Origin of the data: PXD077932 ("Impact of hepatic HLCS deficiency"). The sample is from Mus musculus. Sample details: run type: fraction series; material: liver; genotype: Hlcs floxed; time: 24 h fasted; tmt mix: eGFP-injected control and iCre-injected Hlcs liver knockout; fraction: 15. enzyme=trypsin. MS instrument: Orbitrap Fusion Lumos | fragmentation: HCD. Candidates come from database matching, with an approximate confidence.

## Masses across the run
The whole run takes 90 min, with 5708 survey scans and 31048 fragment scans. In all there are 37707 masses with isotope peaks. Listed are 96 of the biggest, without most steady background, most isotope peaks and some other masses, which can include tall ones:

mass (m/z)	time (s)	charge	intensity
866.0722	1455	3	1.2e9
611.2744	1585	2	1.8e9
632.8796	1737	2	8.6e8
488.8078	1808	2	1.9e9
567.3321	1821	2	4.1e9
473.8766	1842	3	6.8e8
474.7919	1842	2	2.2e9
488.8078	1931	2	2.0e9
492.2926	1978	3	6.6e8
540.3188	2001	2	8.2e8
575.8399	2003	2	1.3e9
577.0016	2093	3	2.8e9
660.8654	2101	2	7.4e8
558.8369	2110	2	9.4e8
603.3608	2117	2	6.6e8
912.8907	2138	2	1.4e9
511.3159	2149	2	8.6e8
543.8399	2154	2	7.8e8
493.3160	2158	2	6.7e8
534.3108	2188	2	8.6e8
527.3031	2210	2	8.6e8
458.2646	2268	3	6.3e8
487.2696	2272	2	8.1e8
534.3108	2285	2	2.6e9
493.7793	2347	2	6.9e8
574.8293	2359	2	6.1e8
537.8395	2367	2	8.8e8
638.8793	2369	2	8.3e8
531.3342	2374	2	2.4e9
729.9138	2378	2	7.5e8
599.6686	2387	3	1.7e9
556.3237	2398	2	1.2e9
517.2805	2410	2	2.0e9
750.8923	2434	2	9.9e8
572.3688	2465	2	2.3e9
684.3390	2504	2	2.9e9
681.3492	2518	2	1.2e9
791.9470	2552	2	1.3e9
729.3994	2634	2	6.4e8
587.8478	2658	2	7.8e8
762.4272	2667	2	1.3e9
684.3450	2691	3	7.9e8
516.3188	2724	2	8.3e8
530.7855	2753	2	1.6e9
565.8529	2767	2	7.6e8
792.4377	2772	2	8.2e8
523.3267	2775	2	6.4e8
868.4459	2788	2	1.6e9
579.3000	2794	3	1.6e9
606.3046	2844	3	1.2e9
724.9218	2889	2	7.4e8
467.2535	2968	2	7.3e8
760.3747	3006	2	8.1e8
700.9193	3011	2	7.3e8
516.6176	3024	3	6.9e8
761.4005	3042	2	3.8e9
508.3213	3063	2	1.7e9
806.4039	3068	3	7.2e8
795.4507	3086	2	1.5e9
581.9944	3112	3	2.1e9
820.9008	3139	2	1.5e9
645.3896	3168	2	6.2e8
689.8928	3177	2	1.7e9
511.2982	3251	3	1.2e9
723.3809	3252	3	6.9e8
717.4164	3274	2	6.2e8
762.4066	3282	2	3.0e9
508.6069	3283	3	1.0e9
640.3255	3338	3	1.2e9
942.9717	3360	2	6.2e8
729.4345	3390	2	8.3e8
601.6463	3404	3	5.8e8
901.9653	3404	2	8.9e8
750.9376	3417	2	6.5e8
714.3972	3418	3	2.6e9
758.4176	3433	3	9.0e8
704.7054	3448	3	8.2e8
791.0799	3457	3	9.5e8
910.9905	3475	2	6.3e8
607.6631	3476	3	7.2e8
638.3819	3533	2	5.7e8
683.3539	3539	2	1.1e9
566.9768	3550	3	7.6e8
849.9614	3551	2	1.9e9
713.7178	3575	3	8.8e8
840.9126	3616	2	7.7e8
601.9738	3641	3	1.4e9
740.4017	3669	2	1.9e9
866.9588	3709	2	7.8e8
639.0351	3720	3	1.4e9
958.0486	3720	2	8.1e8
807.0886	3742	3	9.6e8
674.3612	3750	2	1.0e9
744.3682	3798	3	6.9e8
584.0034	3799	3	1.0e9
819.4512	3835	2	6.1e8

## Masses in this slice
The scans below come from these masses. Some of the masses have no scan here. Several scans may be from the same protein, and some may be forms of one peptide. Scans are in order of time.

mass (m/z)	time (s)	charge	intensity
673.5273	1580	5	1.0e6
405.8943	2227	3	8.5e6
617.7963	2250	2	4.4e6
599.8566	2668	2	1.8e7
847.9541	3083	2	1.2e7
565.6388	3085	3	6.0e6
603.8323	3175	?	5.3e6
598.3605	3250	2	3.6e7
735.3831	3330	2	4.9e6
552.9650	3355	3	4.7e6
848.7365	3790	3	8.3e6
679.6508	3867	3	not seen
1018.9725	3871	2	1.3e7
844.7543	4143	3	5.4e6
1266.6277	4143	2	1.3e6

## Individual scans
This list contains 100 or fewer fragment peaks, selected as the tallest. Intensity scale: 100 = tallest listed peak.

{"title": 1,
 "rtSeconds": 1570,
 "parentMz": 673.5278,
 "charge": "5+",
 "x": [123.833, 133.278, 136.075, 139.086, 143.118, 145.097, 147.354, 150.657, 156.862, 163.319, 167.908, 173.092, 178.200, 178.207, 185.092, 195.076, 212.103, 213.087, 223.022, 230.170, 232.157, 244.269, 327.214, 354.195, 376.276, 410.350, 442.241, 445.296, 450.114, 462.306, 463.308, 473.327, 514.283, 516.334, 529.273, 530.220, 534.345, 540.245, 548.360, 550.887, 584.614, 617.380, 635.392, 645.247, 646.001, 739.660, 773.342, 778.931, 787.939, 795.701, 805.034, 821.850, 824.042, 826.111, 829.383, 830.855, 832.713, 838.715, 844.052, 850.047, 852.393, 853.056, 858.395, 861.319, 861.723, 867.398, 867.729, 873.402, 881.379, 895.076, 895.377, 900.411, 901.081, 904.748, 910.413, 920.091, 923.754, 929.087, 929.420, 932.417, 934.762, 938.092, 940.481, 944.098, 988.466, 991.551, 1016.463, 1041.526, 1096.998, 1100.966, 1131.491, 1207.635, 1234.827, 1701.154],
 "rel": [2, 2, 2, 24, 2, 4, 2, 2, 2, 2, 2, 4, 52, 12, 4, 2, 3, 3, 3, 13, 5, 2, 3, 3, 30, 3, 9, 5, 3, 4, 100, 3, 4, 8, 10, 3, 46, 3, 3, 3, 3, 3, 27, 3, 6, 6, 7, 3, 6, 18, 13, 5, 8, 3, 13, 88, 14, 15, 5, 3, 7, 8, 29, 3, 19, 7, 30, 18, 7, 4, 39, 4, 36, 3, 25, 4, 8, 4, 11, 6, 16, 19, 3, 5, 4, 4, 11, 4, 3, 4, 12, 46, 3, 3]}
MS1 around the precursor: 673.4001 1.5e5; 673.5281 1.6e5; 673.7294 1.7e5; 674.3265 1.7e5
Fragment annotation: 143.118 (a2) | 145.097 (internal TA-CO) | 173.092 (internal TA) | 185.092 (internal SP) | 230.170 (tag ion) | 232.157 (y2 2+) | 327.214 (b3) | 376.276 (y1) | 442.241 (b4) | 445.296 (y2-H2O) | 463.308 (y2) | 516.334 (y3-H2O) | 529.273 (b5) | 530.220 (internal EDRE) | 534.345 (y3) | 617.380 (y4-H2O) | 635.392 (y4) | 739.660 (b20 3+) | 773.342 (b14 2+) | 778.931 (y13-H2O 2+) | 787.939 (y13 2+) | 805.034 (b22 3+) | 821.850 (b15-H2O 2+) | 830.855 (b15 2+) | 838.715 (b23 3+) | 867.729 (b24 3+) | 895.377 (b16 2+) | 910.413 (b25 3+) | 944.098 (b26 3+) | 988.466 (a10) | 1016.463 (b10) | 1131.491 (b11)
Candidates:
#1 GLRDSPSSSEDREEDEPSSRPVTSQTASK[TMT6plex], very strong
Source protein: Torsin-1A-interacting protein 1 (Tor1aip1, Q921T2)

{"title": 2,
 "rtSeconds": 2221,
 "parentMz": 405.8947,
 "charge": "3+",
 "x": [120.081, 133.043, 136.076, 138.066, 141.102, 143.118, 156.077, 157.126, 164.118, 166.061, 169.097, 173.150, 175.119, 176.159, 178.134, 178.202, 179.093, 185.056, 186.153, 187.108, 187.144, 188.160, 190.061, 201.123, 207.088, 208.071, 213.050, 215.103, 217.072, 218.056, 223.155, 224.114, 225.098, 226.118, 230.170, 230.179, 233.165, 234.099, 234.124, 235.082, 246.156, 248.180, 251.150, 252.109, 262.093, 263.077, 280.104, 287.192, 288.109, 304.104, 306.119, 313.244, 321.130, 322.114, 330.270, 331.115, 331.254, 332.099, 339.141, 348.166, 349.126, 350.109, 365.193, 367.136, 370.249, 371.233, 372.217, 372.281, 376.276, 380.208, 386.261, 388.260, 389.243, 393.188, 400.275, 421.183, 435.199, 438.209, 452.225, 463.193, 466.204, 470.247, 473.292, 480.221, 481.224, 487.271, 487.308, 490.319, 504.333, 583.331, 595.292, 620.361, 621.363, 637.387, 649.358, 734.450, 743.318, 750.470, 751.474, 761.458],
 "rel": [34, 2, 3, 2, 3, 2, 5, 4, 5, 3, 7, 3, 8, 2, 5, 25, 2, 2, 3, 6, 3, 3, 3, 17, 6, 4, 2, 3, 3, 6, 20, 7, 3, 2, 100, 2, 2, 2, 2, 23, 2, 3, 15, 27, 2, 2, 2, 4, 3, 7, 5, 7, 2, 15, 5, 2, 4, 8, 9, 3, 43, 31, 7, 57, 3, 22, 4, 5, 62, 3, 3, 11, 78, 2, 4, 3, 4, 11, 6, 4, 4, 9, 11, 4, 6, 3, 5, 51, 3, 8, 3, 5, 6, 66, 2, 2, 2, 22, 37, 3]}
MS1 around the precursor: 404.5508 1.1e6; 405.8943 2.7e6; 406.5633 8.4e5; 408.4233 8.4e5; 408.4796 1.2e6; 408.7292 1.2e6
Fragment annotation: 120.081 (imm. F) | 187.108 (a2) | 215.103 (b2) | 230.170 (tag ion) | 365.193 (internal NHL) | 367.136 (internal DNH) | 376.276 (y1) | 438.209 (a4) | 466.204 (b4) | 473.292 (y2-NH3) | 480.221 (internal DNHL) | 490.319 (y2) | 620.361 (y3-NH3) | 637.387 (y3) | 750.470 (y4)
Candidates:
#1 VDNHLFNK[TMT6plex], very strong
Source protein: Phosphatidylinositol 5-phosphate 4-kinase type-2 alpha (Pip4k2a, O70172) (or a close relative)

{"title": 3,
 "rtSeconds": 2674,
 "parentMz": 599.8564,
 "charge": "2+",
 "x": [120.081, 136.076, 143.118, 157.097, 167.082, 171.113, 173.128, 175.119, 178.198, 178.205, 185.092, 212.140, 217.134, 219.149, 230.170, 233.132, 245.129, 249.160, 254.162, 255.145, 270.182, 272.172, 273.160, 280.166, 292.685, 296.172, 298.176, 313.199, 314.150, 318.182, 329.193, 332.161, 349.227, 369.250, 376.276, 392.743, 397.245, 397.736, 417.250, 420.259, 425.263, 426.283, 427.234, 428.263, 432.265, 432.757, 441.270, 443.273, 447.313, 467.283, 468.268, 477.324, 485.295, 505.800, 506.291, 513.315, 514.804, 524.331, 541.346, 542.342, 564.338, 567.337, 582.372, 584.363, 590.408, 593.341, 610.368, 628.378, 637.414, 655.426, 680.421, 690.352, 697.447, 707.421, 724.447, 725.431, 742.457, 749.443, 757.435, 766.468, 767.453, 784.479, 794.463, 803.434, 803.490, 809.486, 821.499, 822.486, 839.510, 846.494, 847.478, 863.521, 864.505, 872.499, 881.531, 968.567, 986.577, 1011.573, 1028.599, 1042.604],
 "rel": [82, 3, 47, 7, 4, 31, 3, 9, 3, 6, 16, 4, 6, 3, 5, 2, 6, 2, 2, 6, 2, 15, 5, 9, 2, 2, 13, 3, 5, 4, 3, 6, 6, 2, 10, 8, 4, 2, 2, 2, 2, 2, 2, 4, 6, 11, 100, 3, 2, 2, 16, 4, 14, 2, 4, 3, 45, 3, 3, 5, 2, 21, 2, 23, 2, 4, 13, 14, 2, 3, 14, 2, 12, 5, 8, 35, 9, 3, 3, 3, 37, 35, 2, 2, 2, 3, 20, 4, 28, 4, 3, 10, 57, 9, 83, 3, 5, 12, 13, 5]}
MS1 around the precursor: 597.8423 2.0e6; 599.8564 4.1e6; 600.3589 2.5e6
Fragment annotation: -
Candidates: not identified

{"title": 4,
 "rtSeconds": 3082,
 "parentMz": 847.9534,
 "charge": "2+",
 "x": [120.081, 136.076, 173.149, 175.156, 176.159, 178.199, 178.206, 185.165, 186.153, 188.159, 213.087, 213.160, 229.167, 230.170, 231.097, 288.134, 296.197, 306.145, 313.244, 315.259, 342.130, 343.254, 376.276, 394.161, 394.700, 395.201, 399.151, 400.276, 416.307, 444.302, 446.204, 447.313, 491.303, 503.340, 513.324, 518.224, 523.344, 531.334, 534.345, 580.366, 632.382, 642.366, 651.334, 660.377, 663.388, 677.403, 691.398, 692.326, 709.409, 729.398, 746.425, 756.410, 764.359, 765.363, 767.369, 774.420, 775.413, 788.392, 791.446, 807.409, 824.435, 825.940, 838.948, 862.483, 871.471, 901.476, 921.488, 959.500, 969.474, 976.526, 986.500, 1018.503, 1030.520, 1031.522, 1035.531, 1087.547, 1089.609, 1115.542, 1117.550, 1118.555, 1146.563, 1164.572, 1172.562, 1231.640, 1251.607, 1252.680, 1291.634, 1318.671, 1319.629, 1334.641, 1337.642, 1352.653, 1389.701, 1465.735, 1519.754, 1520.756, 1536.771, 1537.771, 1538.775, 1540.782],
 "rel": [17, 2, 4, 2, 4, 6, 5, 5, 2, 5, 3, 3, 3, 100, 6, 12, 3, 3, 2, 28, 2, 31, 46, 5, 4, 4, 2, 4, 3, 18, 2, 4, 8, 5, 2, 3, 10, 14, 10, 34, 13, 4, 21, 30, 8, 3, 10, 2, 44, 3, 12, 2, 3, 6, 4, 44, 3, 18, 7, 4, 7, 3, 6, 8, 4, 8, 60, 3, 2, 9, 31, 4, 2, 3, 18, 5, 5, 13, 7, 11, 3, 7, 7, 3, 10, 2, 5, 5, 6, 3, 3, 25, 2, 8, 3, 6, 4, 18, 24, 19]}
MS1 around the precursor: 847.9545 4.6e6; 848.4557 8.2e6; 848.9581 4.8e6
Fragment annotation: 120.081 (imm. F) | 213.087 (internal PD) | 230.170 (tag ion) | 315.259 (a1) | 342.130 (internal PDE) | 343.254 (b1) | 376.276 (y1) | 399.151 (internal PDEG) | 416.307 (a2) | 444.302 (b2) | 503.340 (a3) | 513.324 (b3-H2O) | 523.344 (y2) | 531.334 (b3) | 580.366 (y3) | 632.382 (a4) | 642.366 (b4-H2O) | 660.377 (b4) | 691.398 (y4-H2O) | 709.409 (y4) | 746.425 (a5) | 756.410 (b5-H2O) | 774.420 (b5) | 807.409 (y5-NH3) | 824.435 (y5) | 838.948 (prec-H2O 2+) | 871.471 (b6) | 921.488 (y6) | 969.474 (b7-NH3) | 986.500 (b7) | 1018.503 (y7-NH3) | 1035.531 (y7) | 1087.547 (a8) | 1115.542 (b8) | 1146.563 (y8-H2O) | 1164.572 (y8) | 1172.562 (b9) | 1251.607 (y9) | 1291.634 (a10) | 1319.629 (b10) | 1334.641 (y10-H2O) | 1352.653 (y10)
Candidates:
#1 [TMT6plex]-ITSENPDEGFK[TMT6plex], very strong
Source protein: Acetyl-CoA carboxylase 1 (Acaca, Q5SWU9) (or a close relative)

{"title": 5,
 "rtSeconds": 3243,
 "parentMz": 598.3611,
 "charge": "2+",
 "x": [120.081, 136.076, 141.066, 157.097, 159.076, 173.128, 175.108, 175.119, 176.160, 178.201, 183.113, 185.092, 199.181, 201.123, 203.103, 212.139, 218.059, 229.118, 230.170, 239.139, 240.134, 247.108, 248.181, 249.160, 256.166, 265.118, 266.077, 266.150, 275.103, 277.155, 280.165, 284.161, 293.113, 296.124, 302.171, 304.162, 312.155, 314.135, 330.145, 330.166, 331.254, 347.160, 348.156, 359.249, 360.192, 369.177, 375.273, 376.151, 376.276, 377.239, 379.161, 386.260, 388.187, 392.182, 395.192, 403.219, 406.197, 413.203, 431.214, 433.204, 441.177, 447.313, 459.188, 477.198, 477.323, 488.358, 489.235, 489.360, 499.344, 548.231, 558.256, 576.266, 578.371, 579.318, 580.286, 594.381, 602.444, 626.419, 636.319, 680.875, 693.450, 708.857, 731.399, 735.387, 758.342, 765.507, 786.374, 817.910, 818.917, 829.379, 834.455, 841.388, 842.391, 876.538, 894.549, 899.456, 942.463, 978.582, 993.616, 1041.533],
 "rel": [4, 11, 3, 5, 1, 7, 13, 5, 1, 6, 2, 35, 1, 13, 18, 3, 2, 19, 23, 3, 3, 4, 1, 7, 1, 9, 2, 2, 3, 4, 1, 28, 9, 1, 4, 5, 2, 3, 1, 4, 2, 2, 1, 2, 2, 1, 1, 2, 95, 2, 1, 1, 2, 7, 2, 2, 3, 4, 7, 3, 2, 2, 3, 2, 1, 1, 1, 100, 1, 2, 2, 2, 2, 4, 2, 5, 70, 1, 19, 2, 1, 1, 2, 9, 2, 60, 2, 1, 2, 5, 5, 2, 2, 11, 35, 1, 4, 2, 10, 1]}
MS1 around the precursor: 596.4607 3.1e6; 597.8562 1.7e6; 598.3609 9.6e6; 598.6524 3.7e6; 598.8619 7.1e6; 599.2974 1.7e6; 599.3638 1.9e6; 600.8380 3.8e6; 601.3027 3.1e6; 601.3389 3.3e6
Fragment annotation: 136.076 (imm. Y) | 173.128 (internal TV-CO) | 175.108 (a2) | 183.113 (internal TV-H2O) | 185.092 (b2-H2O) | 201.123 (internal TV) | 203.103 (b2) | 229.118 (internal VE) | 230.170 (tag ion) | 249.160 (internal YL-CO) | 265.118 (internal EY-CO) | 275.103 (internal EY-H2O) | 277.155 (internal YL) | 284.161 (b3-H2O) | 293.113 (internal EY) | 302.171 (b3) | 312.155 (internal TVE-H2O) | 330.166 (internal TVE) | 359.249 (y1-NH3) | 376.276 (y1) | 388.187 (internal EYL-H2O) | 392.182 (internal VEY) | 403.219 (a4) | 406.197 (internal EYL) | 413.203 (b4-H2O) | 431.214 (b4) | 489.360 (y2) | 576.266 (b5-H2O) | 602.444 (y3) | 765.507 (y4) | 876.538 (y5-H2O) | 894.549 (y5) | 993.616 (y6)
Candidates:
#1 TTVEYLIK[TMT6plex], very strong
Source protein: Acetyl-CoA carboxylase 1 (Acaca, Q5SWU9)

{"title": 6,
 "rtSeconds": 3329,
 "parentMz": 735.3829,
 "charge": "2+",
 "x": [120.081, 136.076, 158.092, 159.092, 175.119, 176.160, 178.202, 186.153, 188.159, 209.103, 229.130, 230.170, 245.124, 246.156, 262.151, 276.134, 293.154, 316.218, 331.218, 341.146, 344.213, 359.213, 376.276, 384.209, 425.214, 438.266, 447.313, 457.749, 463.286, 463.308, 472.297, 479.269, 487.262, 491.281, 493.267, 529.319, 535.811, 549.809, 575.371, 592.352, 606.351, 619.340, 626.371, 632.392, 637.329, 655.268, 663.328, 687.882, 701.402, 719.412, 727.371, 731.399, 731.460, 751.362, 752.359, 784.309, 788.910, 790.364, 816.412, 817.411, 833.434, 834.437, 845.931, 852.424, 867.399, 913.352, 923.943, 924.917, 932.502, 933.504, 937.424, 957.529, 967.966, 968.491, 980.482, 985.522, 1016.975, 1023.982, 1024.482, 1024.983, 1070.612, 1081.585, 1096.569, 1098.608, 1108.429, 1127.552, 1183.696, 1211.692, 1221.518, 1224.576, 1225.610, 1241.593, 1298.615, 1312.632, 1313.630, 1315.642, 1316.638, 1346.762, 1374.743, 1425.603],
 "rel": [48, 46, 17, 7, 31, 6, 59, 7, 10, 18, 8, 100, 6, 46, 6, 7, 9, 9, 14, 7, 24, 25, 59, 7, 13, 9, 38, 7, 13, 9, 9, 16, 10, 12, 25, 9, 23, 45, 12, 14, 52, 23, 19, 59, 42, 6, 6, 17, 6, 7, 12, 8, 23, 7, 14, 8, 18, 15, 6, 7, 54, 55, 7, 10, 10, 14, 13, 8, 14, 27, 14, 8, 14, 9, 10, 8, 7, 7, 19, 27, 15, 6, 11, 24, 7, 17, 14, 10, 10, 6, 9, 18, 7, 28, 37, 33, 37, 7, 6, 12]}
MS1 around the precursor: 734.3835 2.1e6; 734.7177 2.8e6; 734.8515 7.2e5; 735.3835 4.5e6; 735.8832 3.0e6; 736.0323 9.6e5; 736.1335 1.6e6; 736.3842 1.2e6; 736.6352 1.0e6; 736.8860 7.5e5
Fragment annotation: 120.081 (imm. F) | 136.076 (imm. Y) | 158.092 (y1-NH3) | 175.119 (y1) | 229.130 (y2-NH3) | 230.170 (tag ion) | 246.156 (y2) | 316.218 (a1) | 344.213 (b1) | 463.286 (a2) | 491.281 (b2) | 619.340 (b3) | 637.329 (y5) | 752.359 (y6) | 816.412 (b5-NH3) | 833.434 (b5) | 834.437 (b5 13C) | 932.502 (b6)
Candidates:
#1 [TMT6plex]-NFQVDVYEAR, very strong
Source protein: Kynurenine 3-monooxygenase (Kmo, Q91WN4)

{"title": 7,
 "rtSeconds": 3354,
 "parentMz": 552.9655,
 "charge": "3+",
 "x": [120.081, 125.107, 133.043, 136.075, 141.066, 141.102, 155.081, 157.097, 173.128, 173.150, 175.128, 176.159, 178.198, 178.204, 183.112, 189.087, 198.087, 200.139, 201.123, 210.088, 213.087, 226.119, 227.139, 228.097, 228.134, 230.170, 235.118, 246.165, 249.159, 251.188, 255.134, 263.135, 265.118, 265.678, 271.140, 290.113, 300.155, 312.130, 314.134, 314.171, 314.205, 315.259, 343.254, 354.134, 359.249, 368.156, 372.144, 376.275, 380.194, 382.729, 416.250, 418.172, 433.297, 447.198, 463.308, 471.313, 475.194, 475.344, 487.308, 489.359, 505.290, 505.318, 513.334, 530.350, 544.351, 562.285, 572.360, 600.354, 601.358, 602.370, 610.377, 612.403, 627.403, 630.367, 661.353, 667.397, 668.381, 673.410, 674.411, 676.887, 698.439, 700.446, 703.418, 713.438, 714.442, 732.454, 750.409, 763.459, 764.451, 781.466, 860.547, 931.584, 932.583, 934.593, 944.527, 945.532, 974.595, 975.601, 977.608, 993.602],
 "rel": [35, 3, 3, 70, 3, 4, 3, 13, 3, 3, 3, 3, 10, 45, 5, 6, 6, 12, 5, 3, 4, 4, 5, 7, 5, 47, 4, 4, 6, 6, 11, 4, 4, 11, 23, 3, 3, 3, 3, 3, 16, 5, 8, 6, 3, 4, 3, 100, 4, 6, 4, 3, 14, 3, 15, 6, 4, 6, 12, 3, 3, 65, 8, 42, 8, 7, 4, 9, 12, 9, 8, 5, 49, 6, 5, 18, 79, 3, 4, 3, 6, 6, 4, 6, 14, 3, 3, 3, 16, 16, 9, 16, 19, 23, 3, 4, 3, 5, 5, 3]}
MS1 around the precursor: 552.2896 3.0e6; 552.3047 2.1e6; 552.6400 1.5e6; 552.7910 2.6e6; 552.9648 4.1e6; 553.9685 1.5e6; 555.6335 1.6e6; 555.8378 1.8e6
Fragment annotation: -
Candidates: unidentified

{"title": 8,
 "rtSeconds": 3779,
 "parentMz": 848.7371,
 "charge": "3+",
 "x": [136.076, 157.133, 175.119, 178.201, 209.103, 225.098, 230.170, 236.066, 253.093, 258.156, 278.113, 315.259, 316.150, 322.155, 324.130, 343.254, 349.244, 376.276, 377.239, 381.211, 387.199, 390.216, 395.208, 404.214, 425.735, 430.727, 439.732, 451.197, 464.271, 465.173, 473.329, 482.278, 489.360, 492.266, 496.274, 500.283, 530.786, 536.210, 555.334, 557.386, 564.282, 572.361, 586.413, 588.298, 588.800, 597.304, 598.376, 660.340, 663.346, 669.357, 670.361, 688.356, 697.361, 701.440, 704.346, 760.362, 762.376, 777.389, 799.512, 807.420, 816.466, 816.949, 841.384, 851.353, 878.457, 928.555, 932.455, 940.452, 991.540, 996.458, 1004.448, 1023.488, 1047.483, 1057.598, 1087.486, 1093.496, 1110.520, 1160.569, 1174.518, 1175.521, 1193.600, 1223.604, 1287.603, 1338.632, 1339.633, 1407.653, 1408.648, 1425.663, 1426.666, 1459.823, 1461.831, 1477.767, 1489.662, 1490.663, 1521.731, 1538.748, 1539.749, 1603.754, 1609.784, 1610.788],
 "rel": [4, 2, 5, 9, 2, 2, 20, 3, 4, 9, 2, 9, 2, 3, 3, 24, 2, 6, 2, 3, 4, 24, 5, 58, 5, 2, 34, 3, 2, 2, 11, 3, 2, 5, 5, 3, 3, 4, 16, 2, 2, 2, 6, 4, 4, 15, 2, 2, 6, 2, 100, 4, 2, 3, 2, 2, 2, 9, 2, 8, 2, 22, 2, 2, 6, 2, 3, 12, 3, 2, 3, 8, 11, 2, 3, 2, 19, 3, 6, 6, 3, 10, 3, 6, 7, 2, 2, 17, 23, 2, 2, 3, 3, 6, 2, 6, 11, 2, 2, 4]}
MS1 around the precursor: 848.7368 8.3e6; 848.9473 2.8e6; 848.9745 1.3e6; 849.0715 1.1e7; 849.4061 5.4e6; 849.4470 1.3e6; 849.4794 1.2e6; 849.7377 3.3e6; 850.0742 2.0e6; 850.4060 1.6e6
Fragment annotation: 136.076 (imm. Y) | 175.119 (y1) | 209.103 (internal HA) | 225.098 (internal DH-CO) | 230.170 (tag ion) | 253.093 (internal DH) | 258.156 (y2-CH4SO) | 278.113 (internal YN) | 315.259 (a1) | 316.150 (internal ISD) | 322.155 (y2) | 324.130 (internal DHA) | 343.254 (b1) | 387.199 (y3-CH4SO) | 395.208 (b5-H2O 2+) | 404.214 (b5 2+) | 430.727 (b6-H2O 2+) | 439.732 (b6 2+) | 451.197 (y3) | 465.173 (internal PDDH) | 496.274 (b7 2+) | 500.283 (y4-CH4SO) | 530.786 (b8-H2O 2+) | 536.210 (internal PDDHA) | 555.334 (b3) | 564.282 (y4) | 588.298 (b9-H2O 2+) | 588.800 (b9-H2O 2+ 13C) | 597.304 (b9 2+) | 663.346 (y5-CH4SO) | 670.361 (b4) | 688.356 (b11-H2O 2+) | 697.361 (b11 2+) | 777.389 (y6-CH4SO) | 807.420 (b5) | 841.384 (y6) | 878.457 (b6) | 940.452 (y7-CH4SO) | 991.540 (b7) | 1004.448 (y7) | 1087.486 (y8-CH4SO) | 1174.518 (y9-CH4SO) | 1175.521 (y9-CH4SO 13C) | 1193.600 (b9) | 1287.603 (y10-CH4SO) | 1489.662 (y12-CH4SO)
Candidates:
#1 [TMT6plex]-IPDDHAISDLSM[Oxidation]YNYIEM[Oxidation]R, very strong
Source protein: Kynurenine 3-monooxygenase (Kmo, Q91WN4)

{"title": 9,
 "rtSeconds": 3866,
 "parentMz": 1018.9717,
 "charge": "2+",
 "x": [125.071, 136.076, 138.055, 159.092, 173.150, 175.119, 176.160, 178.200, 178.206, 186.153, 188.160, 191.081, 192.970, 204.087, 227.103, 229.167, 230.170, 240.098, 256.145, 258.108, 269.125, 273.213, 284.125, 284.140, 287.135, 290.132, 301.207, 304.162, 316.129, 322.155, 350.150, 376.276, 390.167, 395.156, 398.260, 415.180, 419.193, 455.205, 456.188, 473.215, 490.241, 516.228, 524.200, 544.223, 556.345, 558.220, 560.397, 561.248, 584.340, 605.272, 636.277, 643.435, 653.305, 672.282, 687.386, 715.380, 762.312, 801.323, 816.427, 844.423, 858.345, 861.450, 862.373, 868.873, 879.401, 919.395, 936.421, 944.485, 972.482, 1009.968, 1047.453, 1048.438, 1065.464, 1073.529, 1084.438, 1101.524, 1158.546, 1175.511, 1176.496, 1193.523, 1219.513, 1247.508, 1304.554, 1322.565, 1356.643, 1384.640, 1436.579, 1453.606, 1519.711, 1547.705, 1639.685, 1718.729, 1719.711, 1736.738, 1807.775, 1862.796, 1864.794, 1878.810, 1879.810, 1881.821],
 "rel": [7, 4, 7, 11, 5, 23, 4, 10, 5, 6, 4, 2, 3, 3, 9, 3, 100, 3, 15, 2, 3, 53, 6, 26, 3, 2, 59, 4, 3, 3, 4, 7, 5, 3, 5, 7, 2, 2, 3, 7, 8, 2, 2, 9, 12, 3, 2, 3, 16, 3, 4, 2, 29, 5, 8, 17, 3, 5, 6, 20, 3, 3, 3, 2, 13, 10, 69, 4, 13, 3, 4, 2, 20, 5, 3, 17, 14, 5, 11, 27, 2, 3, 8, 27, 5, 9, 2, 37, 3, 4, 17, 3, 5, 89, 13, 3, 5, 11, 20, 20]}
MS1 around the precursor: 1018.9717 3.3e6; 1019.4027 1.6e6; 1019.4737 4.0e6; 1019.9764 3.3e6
Fragment annotation: 136.076 (imm. Y) | 159.092 (imm. W) | 175.119 (y1) | 227.103 (internal PE) | 230.170 (tag ion) | 240.098 (internal EQ-H2O) | 256.145 (internal PW-CO) | 258.108 (internal EQ) | 273.213 (a1) | 284.125 (internal EGP) | 284.140 (internal PW) | 287.135 (y2-NH3) | 301.207 (b1) | 304.162 (y2) | 316.129 (internal WE) | 322.155 (internal YW-CO) | 350.150 (internal YW) | 390.167 (internal PEY) | 398.260 (b2) | 415.180 (internal PWM) | 473.215 (y3-NH3) | 490.241 (y3) | 544.223 (internal PWME) | 556.345 (a3) | 584.340 (b3) | 636.277 (y4-NH3) | 653.305 (y4) | 672.282 (internal PWMEQ) | 687.386 (a4) | 715.380 (b4) | 801.323 (internal PWMEQE) | 816.427 (a5) | 844.423 (b5) | 862.373 (y6-NH3) | 868.873 (y13 2+) | 879.401 (y6) | 919.395 (y7-NH3) | 936.421 (y7) | 944.485 (a6) | 972.482 (b6) | 1009.968 (prec-H2O 2+) | 1047.453 (y8-H2O) | 1048.438 (y8-NH3) | 1065.464 (y8) | 1073.529 (a7) | 1101.524 (b7) | 1158.546 (b8) | 1175.511 (y9-H2O) | 1176.496 (y9-NH3) | 1193.523 (y9) | 1304.554 (y10-H2O) | 1322.565 (y10) | 1356.643 (a10) | 1384.640 (b10) | 1436.579 (y11-NH3) | 1453.606 (y11) | 1519.711 (a11) | 1547.705 (b11) | 1639.685 (y12) | 1718.729 (y13-H2O) | 1719.711 (y13-NH3) | 1736.738 (y13)
Candidates:
#1 [TMT6plex]-APWMEQEGPEYWER, very strong
Source protein: MHC class I L-q alpha-chain gene (H2 haplotype), exons 1-3 (Q31151) (or a close relative)

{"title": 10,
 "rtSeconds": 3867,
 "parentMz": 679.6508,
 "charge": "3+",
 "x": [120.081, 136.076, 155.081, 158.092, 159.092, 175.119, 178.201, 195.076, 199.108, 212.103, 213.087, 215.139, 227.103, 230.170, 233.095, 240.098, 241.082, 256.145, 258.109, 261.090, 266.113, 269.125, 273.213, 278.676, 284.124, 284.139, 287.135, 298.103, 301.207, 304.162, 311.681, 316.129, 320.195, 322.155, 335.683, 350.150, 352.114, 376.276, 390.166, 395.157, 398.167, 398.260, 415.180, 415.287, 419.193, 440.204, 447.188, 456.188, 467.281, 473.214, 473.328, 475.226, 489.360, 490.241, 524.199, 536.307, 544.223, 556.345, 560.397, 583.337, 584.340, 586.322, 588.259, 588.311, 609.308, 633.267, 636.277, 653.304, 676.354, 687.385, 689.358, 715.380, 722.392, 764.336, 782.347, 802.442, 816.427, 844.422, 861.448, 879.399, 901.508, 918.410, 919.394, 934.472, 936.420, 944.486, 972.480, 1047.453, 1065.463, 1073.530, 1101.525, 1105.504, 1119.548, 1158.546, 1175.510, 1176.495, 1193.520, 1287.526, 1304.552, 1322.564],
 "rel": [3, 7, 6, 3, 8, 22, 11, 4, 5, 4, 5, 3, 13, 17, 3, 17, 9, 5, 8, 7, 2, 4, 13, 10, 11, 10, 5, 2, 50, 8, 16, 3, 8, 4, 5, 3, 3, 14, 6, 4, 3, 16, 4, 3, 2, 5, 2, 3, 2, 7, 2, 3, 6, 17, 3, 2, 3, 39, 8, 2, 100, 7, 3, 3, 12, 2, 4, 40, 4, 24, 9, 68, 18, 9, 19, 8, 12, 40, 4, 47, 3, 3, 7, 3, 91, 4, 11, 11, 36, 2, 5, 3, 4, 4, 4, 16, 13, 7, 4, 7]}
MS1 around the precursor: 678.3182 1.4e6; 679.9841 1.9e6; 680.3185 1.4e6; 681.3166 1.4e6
The same neutral mass as scan 9, in a different charge state and at about the same time. Shared peaks include that scan's y2, y3, y4, y6, y7, y8, y9 and y10.
Fragment annotation: 136.076 (imm. Y) | 155.081 (internal GP) | 158.092 (y1-NH3) | 159.092 (imm. W) | 175.119 (y1) | 199.108 (internal PE-CO) | 227.103 (internal PE) | 230.170 (tag ion) | 233.095 (internal ME-CO) | 240.098 (internal EQ-H2O) | 256.145 (internal PW-CO) | 258.109 (internal EQ) | 261.090 (internal ME) | 266.113 (internal EGP-H2O) | 273.213 (a1) | 284.124 (internal EGP) | 284.139 (internal PW) | 287.135 (y2-NH3) | 301.207 (b1) | 304.162 (y2) | 316.129 (internal WE) | 322.155 (internal YW-CO) | 350.150 (internal YW) | 390.166 (internal PEY) | 398.260 (b2) | 415.180 (internal PWM) | 440.204 (y6 2+) | 447.188 (internal GPEY) | 473.214 (y3-NH3) | 490.241 (y3) | 544.223 (internal PWME) | 556.345 (a3) | 584.340 (b3) | 588.259 (y9-H2O 2+) | 636.277 (y4-NH3) | 653.304 (y4) | 687.385 (a4) | 715.380 (b4) | 764.336 (y5-H2O) | 782.347 (y5) | 816.427 (a5) | 844.422 (b5) | 879.399 (y6) | 918.410 (y7-H2O) | 919.394 (y7-NH3) | 936.420 (y7) | 944.486 (a6) | 972.480 (b6) | 1047.453 (y8-H2O) | 1065.463 (y8) | 1073.530 (a7) | 1101.525 (b7) | 1158.546 (b8) | 1175.510 (y9-H2O) | 1176.495 (y9-NH3) | 1193.520 (y9) | 1304.552 (y10-H2O) | 1322.564 (y10)
Candidates:
#1 [TMT6plex]-APWMEQEGPEYWER, very strong
Source protein: MHC class I L-q alpha-chain gene (H2 haplotype), exons 1-3 (Q31151) (or a close relative)

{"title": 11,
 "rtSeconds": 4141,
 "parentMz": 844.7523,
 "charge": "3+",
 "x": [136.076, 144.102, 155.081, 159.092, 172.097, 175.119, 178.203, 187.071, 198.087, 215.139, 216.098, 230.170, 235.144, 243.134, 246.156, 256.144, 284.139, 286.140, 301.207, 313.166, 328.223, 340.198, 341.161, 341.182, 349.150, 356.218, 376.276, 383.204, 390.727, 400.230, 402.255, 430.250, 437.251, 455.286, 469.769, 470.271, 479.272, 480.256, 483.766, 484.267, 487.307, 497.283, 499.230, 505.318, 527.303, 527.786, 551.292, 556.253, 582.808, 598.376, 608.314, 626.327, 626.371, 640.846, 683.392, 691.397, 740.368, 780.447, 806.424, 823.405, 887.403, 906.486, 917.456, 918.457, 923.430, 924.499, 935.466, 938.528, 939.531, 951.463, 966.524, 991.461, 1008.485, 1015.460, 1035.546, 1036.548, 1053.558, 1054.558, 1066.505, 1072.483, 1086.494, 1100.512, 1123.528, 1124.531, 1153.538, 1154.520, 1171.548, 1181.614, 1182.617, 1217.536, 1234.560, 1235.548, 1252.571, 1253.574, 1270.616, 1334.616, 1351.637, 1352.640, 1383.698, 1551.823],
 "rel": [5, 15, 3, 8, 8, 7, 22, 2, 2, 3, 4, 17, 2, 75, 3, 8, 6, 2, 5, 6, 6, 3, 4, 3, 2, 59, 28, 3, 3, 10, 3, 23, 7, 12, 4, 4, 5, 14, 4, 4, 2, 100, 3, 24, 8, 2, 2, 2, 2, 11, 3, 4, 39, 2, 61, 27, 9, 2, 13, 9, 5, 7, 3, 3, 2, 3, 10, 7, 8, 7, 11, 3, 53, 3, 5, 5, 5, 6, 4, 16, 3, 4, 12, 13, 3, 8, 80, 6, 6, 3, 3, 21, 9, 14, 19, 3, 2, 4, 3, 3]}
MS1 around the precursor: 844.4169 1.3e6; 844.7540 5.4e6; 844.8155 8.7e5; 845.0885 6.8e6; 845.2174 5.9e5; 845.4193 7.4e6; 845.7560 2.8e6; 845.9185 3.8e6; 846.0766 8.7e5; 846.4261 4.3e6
Fragment annotation: 159.092 (imm. W) | 230.170 (tag ion) | 286.140 (internal VEG) | 301.207 (b1) | 341.161 (internal GPW) | 376.276 (y1) | 402.255 (a2) | 430.250 (b2) | 487.307 (y2-H2O) | 499.230 (internal PWSQ) | 505.318 (y2) | 527.303 (b3) | 598.376 (a4) | 626.371 (b4) | 683.392 (b5) | 691.397 (y3) | 780.447 (b6) | 806.424 (y4) | 917.456 (y5-H2O) | 918.457 (y5-H2O 13C) | 935.466 (y5) | 938.528 (a7) | 939.531 (a7 13C) | 966.524 (b7) | 1035.546 (b8-H2O) | 1036.548 (b8-H2O 13C) | 1053.558 (b8) | 1054.558 (b8 13C) | 1066.505 (y6) | 1123.528 (y7) | 1124.531 (y7 13C) | 1181.614 (b9) | 1182.617 (b9 13C) | 1234.560 (y8-H2O) | 1235.548 (y8-NH3) | 1252.571 (y8) | 1334.616 (y9-NH3) | 1351.637 (y9)
Candidates:
#1 [TMT6plex]-AEPVGPWSQVEGMEDWEK[TMT6plex], very strong
Source protein: Zinc-alpha-2-glycoprotein (Azgp1, Q64726)

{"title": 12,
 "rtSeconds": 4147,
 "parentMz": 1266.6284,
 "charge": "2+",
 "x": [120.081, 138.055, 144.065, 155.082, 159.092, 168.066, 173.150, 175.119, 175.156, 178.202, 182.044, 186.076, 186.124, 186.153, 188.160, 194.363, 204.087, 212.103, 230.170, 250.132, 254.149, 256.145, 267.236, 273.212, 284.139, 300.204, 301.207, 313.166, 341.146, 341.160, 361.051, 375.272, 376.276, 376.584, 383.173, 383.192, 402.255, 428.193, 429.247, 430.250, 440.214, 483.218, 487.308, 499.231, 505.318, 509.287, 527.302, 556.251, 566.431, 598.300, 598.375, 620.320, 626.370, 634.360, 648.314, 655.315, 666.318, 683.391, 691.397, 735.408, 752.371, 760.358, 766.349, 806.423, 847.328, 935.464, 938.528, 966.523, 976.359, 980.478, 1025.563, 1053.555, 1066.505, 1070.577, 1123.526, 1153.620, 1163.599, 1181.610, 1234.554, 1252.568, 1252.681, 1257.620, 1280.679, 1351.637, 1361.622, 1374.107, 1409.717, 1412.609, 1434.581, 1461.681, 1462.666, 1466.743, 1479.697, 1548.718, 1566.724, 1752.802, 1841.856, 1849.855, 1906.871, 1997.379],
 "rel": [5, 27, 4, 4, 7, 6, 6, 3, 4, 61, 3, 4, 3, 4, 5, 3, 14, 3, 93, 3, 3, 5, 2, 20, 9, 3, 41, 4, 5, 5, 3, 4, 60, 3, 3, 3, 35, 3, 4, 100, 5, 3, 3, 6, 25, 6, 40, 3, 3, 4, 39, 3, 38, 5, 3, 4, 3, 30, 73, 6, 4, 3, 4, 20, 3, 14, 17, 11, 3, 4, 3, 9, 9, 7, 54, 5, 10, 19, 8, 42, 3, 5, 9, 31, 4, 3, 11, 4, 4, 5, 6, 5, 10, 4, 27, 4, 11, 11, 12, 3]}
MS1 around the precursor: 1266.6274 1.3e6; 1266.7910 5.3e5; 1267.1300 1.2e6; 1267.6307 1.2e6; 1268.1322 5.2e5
Same neutral mass as scan 11, at another charge and at about the same time. Recurring here: scan 11's y2, y3, y4, y5, y6, y7, y8 and y9.
Fragment annotation: 155.082 (internal GP) | 159.092 (imm. W) | 230.170 (tag ion) | 254.149 (internal PVG) | 256.145 (internal PW-CO) | 273.212 (a1) | 284.139 (internal PW) | 301.207 (b1) | 341.160 (internal GPW) | 376.276 (y1) | 383.192 (internal EPVG) | 402.255 (a2) | 428.193 (internal GPWS) | 430.250 (b2) | 487.308 (y2-H2O) | 499.231 (internal PWSQ) | 505.318 (y2) | 509.287 (b3-H2O) | 527.302 (b3) | 598.300 (internal PWSQV) | 598.375 (a4) | 626.370 (b4) | 683.391 (b5) | 691.397 (y3) | 806.423 (y4) | 935.464 (y5) | 938.528 (a7) | 966.523 (b7) | 1025.563 (a8) | 1053.555 (b8) | 1066.505 (y6) | 1123.526 (y7) | 1153.620 (a9) | 1163.599 (b9-H2O) | 1181.610 (b9) | 1234.554 (y8-H2O) | 1252.568 (y8) | 1252.681 (a10) | 1257.620 (prec-H2O 2+) | 1280.679 (b10) | 1351.637 (y9) | 1409.717 (b11) | 1461.681 (y10-H2O) | 1462.666 (y10-NH3) | 1466.743 (b12) | 1479.697 (y10) | 1548.718 (y11-H2O) | 1566.724 (y11) | 1752.802 (y12) | 1841.856 (b15) | 1849.855 (y13) | 1906.871 (y14)
Candidates:
#1 [TMT6plex]-AEPVGPWSQVEGMEDWEK[TMT6plex], very strong
Source protein: Zinc-alpha-2-glycoprotein (Azgp1, Q64726)

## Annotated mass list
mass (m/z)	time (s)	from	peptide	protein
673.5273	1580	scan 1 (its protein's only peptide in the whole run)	GLRDSPSSSEDREEDEPSSRPVTSQTASK[TMT6plex]	Tor1aip1 (rests on one peptide)
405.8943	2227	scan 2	VDNHLFNK[TMT6plex]	Pip4k2a (or a close relative)
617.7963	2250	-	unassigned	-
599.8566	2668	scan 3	unassigned	-
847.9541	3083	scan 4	[TMT6plex]-ITSENPDEGFK[TMT6plex]	Acaca (or a close relative)
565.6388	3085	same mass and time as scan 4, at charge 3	[TMT6plex]-ITSENPDEGFK[TMT6plex]	Acaca (or a close relative)
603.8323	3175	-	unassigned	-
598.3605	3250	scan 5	TTVEYLIK[TMT6plex]	Acaca
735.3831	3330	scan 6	[TMT6plex]-NFQVDVYEAR	Kmo
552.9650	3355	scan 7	unassigned	-
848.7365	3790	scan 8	[TMT6plex]-IPDDHAISDLSM[Oxidation]YNYIEM[Oxidation]R	Kmo
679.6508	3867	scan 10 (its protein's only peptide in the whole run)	[TMT6plex]-APWMEQEGPEYWER	MHC class I L-q alpha-chain gene (H2 haplotype), exons 1-3 (Q31151) (or a close relative) (rests on one peptide)
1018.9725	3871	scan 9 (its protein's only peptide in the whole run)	[TMT6plex]-APWMEQEGPEYWER	MHC class I L-q alpha-chain gene (H2 haplotype), exons 1-3 (Q31151) (or a close relative) (rests on one peptide)
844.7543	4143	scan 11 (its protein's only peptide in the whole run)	[TMT6plex]-AEPVGPWSQVEGMEDWEK[TMT6plex]	Azgp1 (rests on one peptide)
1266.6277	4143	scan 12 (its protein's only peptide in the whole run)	[TMT6plex]-AEPVGPWSQVEGMEDWEK[TMT6plex]	Azgp1 (rests on one peptide)

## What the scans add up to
- Scans 4 and 5: 2 peptides of Acetyl-CoA carboxylase 1 (Acaca, Q5SWU9). These scans cover residues 509-519 and 588-595 of its 2345 residues. 1 of the peptides could also come from a close relative.
- Scans 6 and 8: 2 peptides of Kynurenine 3-monooxygenase (Kmo, Q91WN4). These scans cover residues 31-40 and 350-368 of its 479 residues.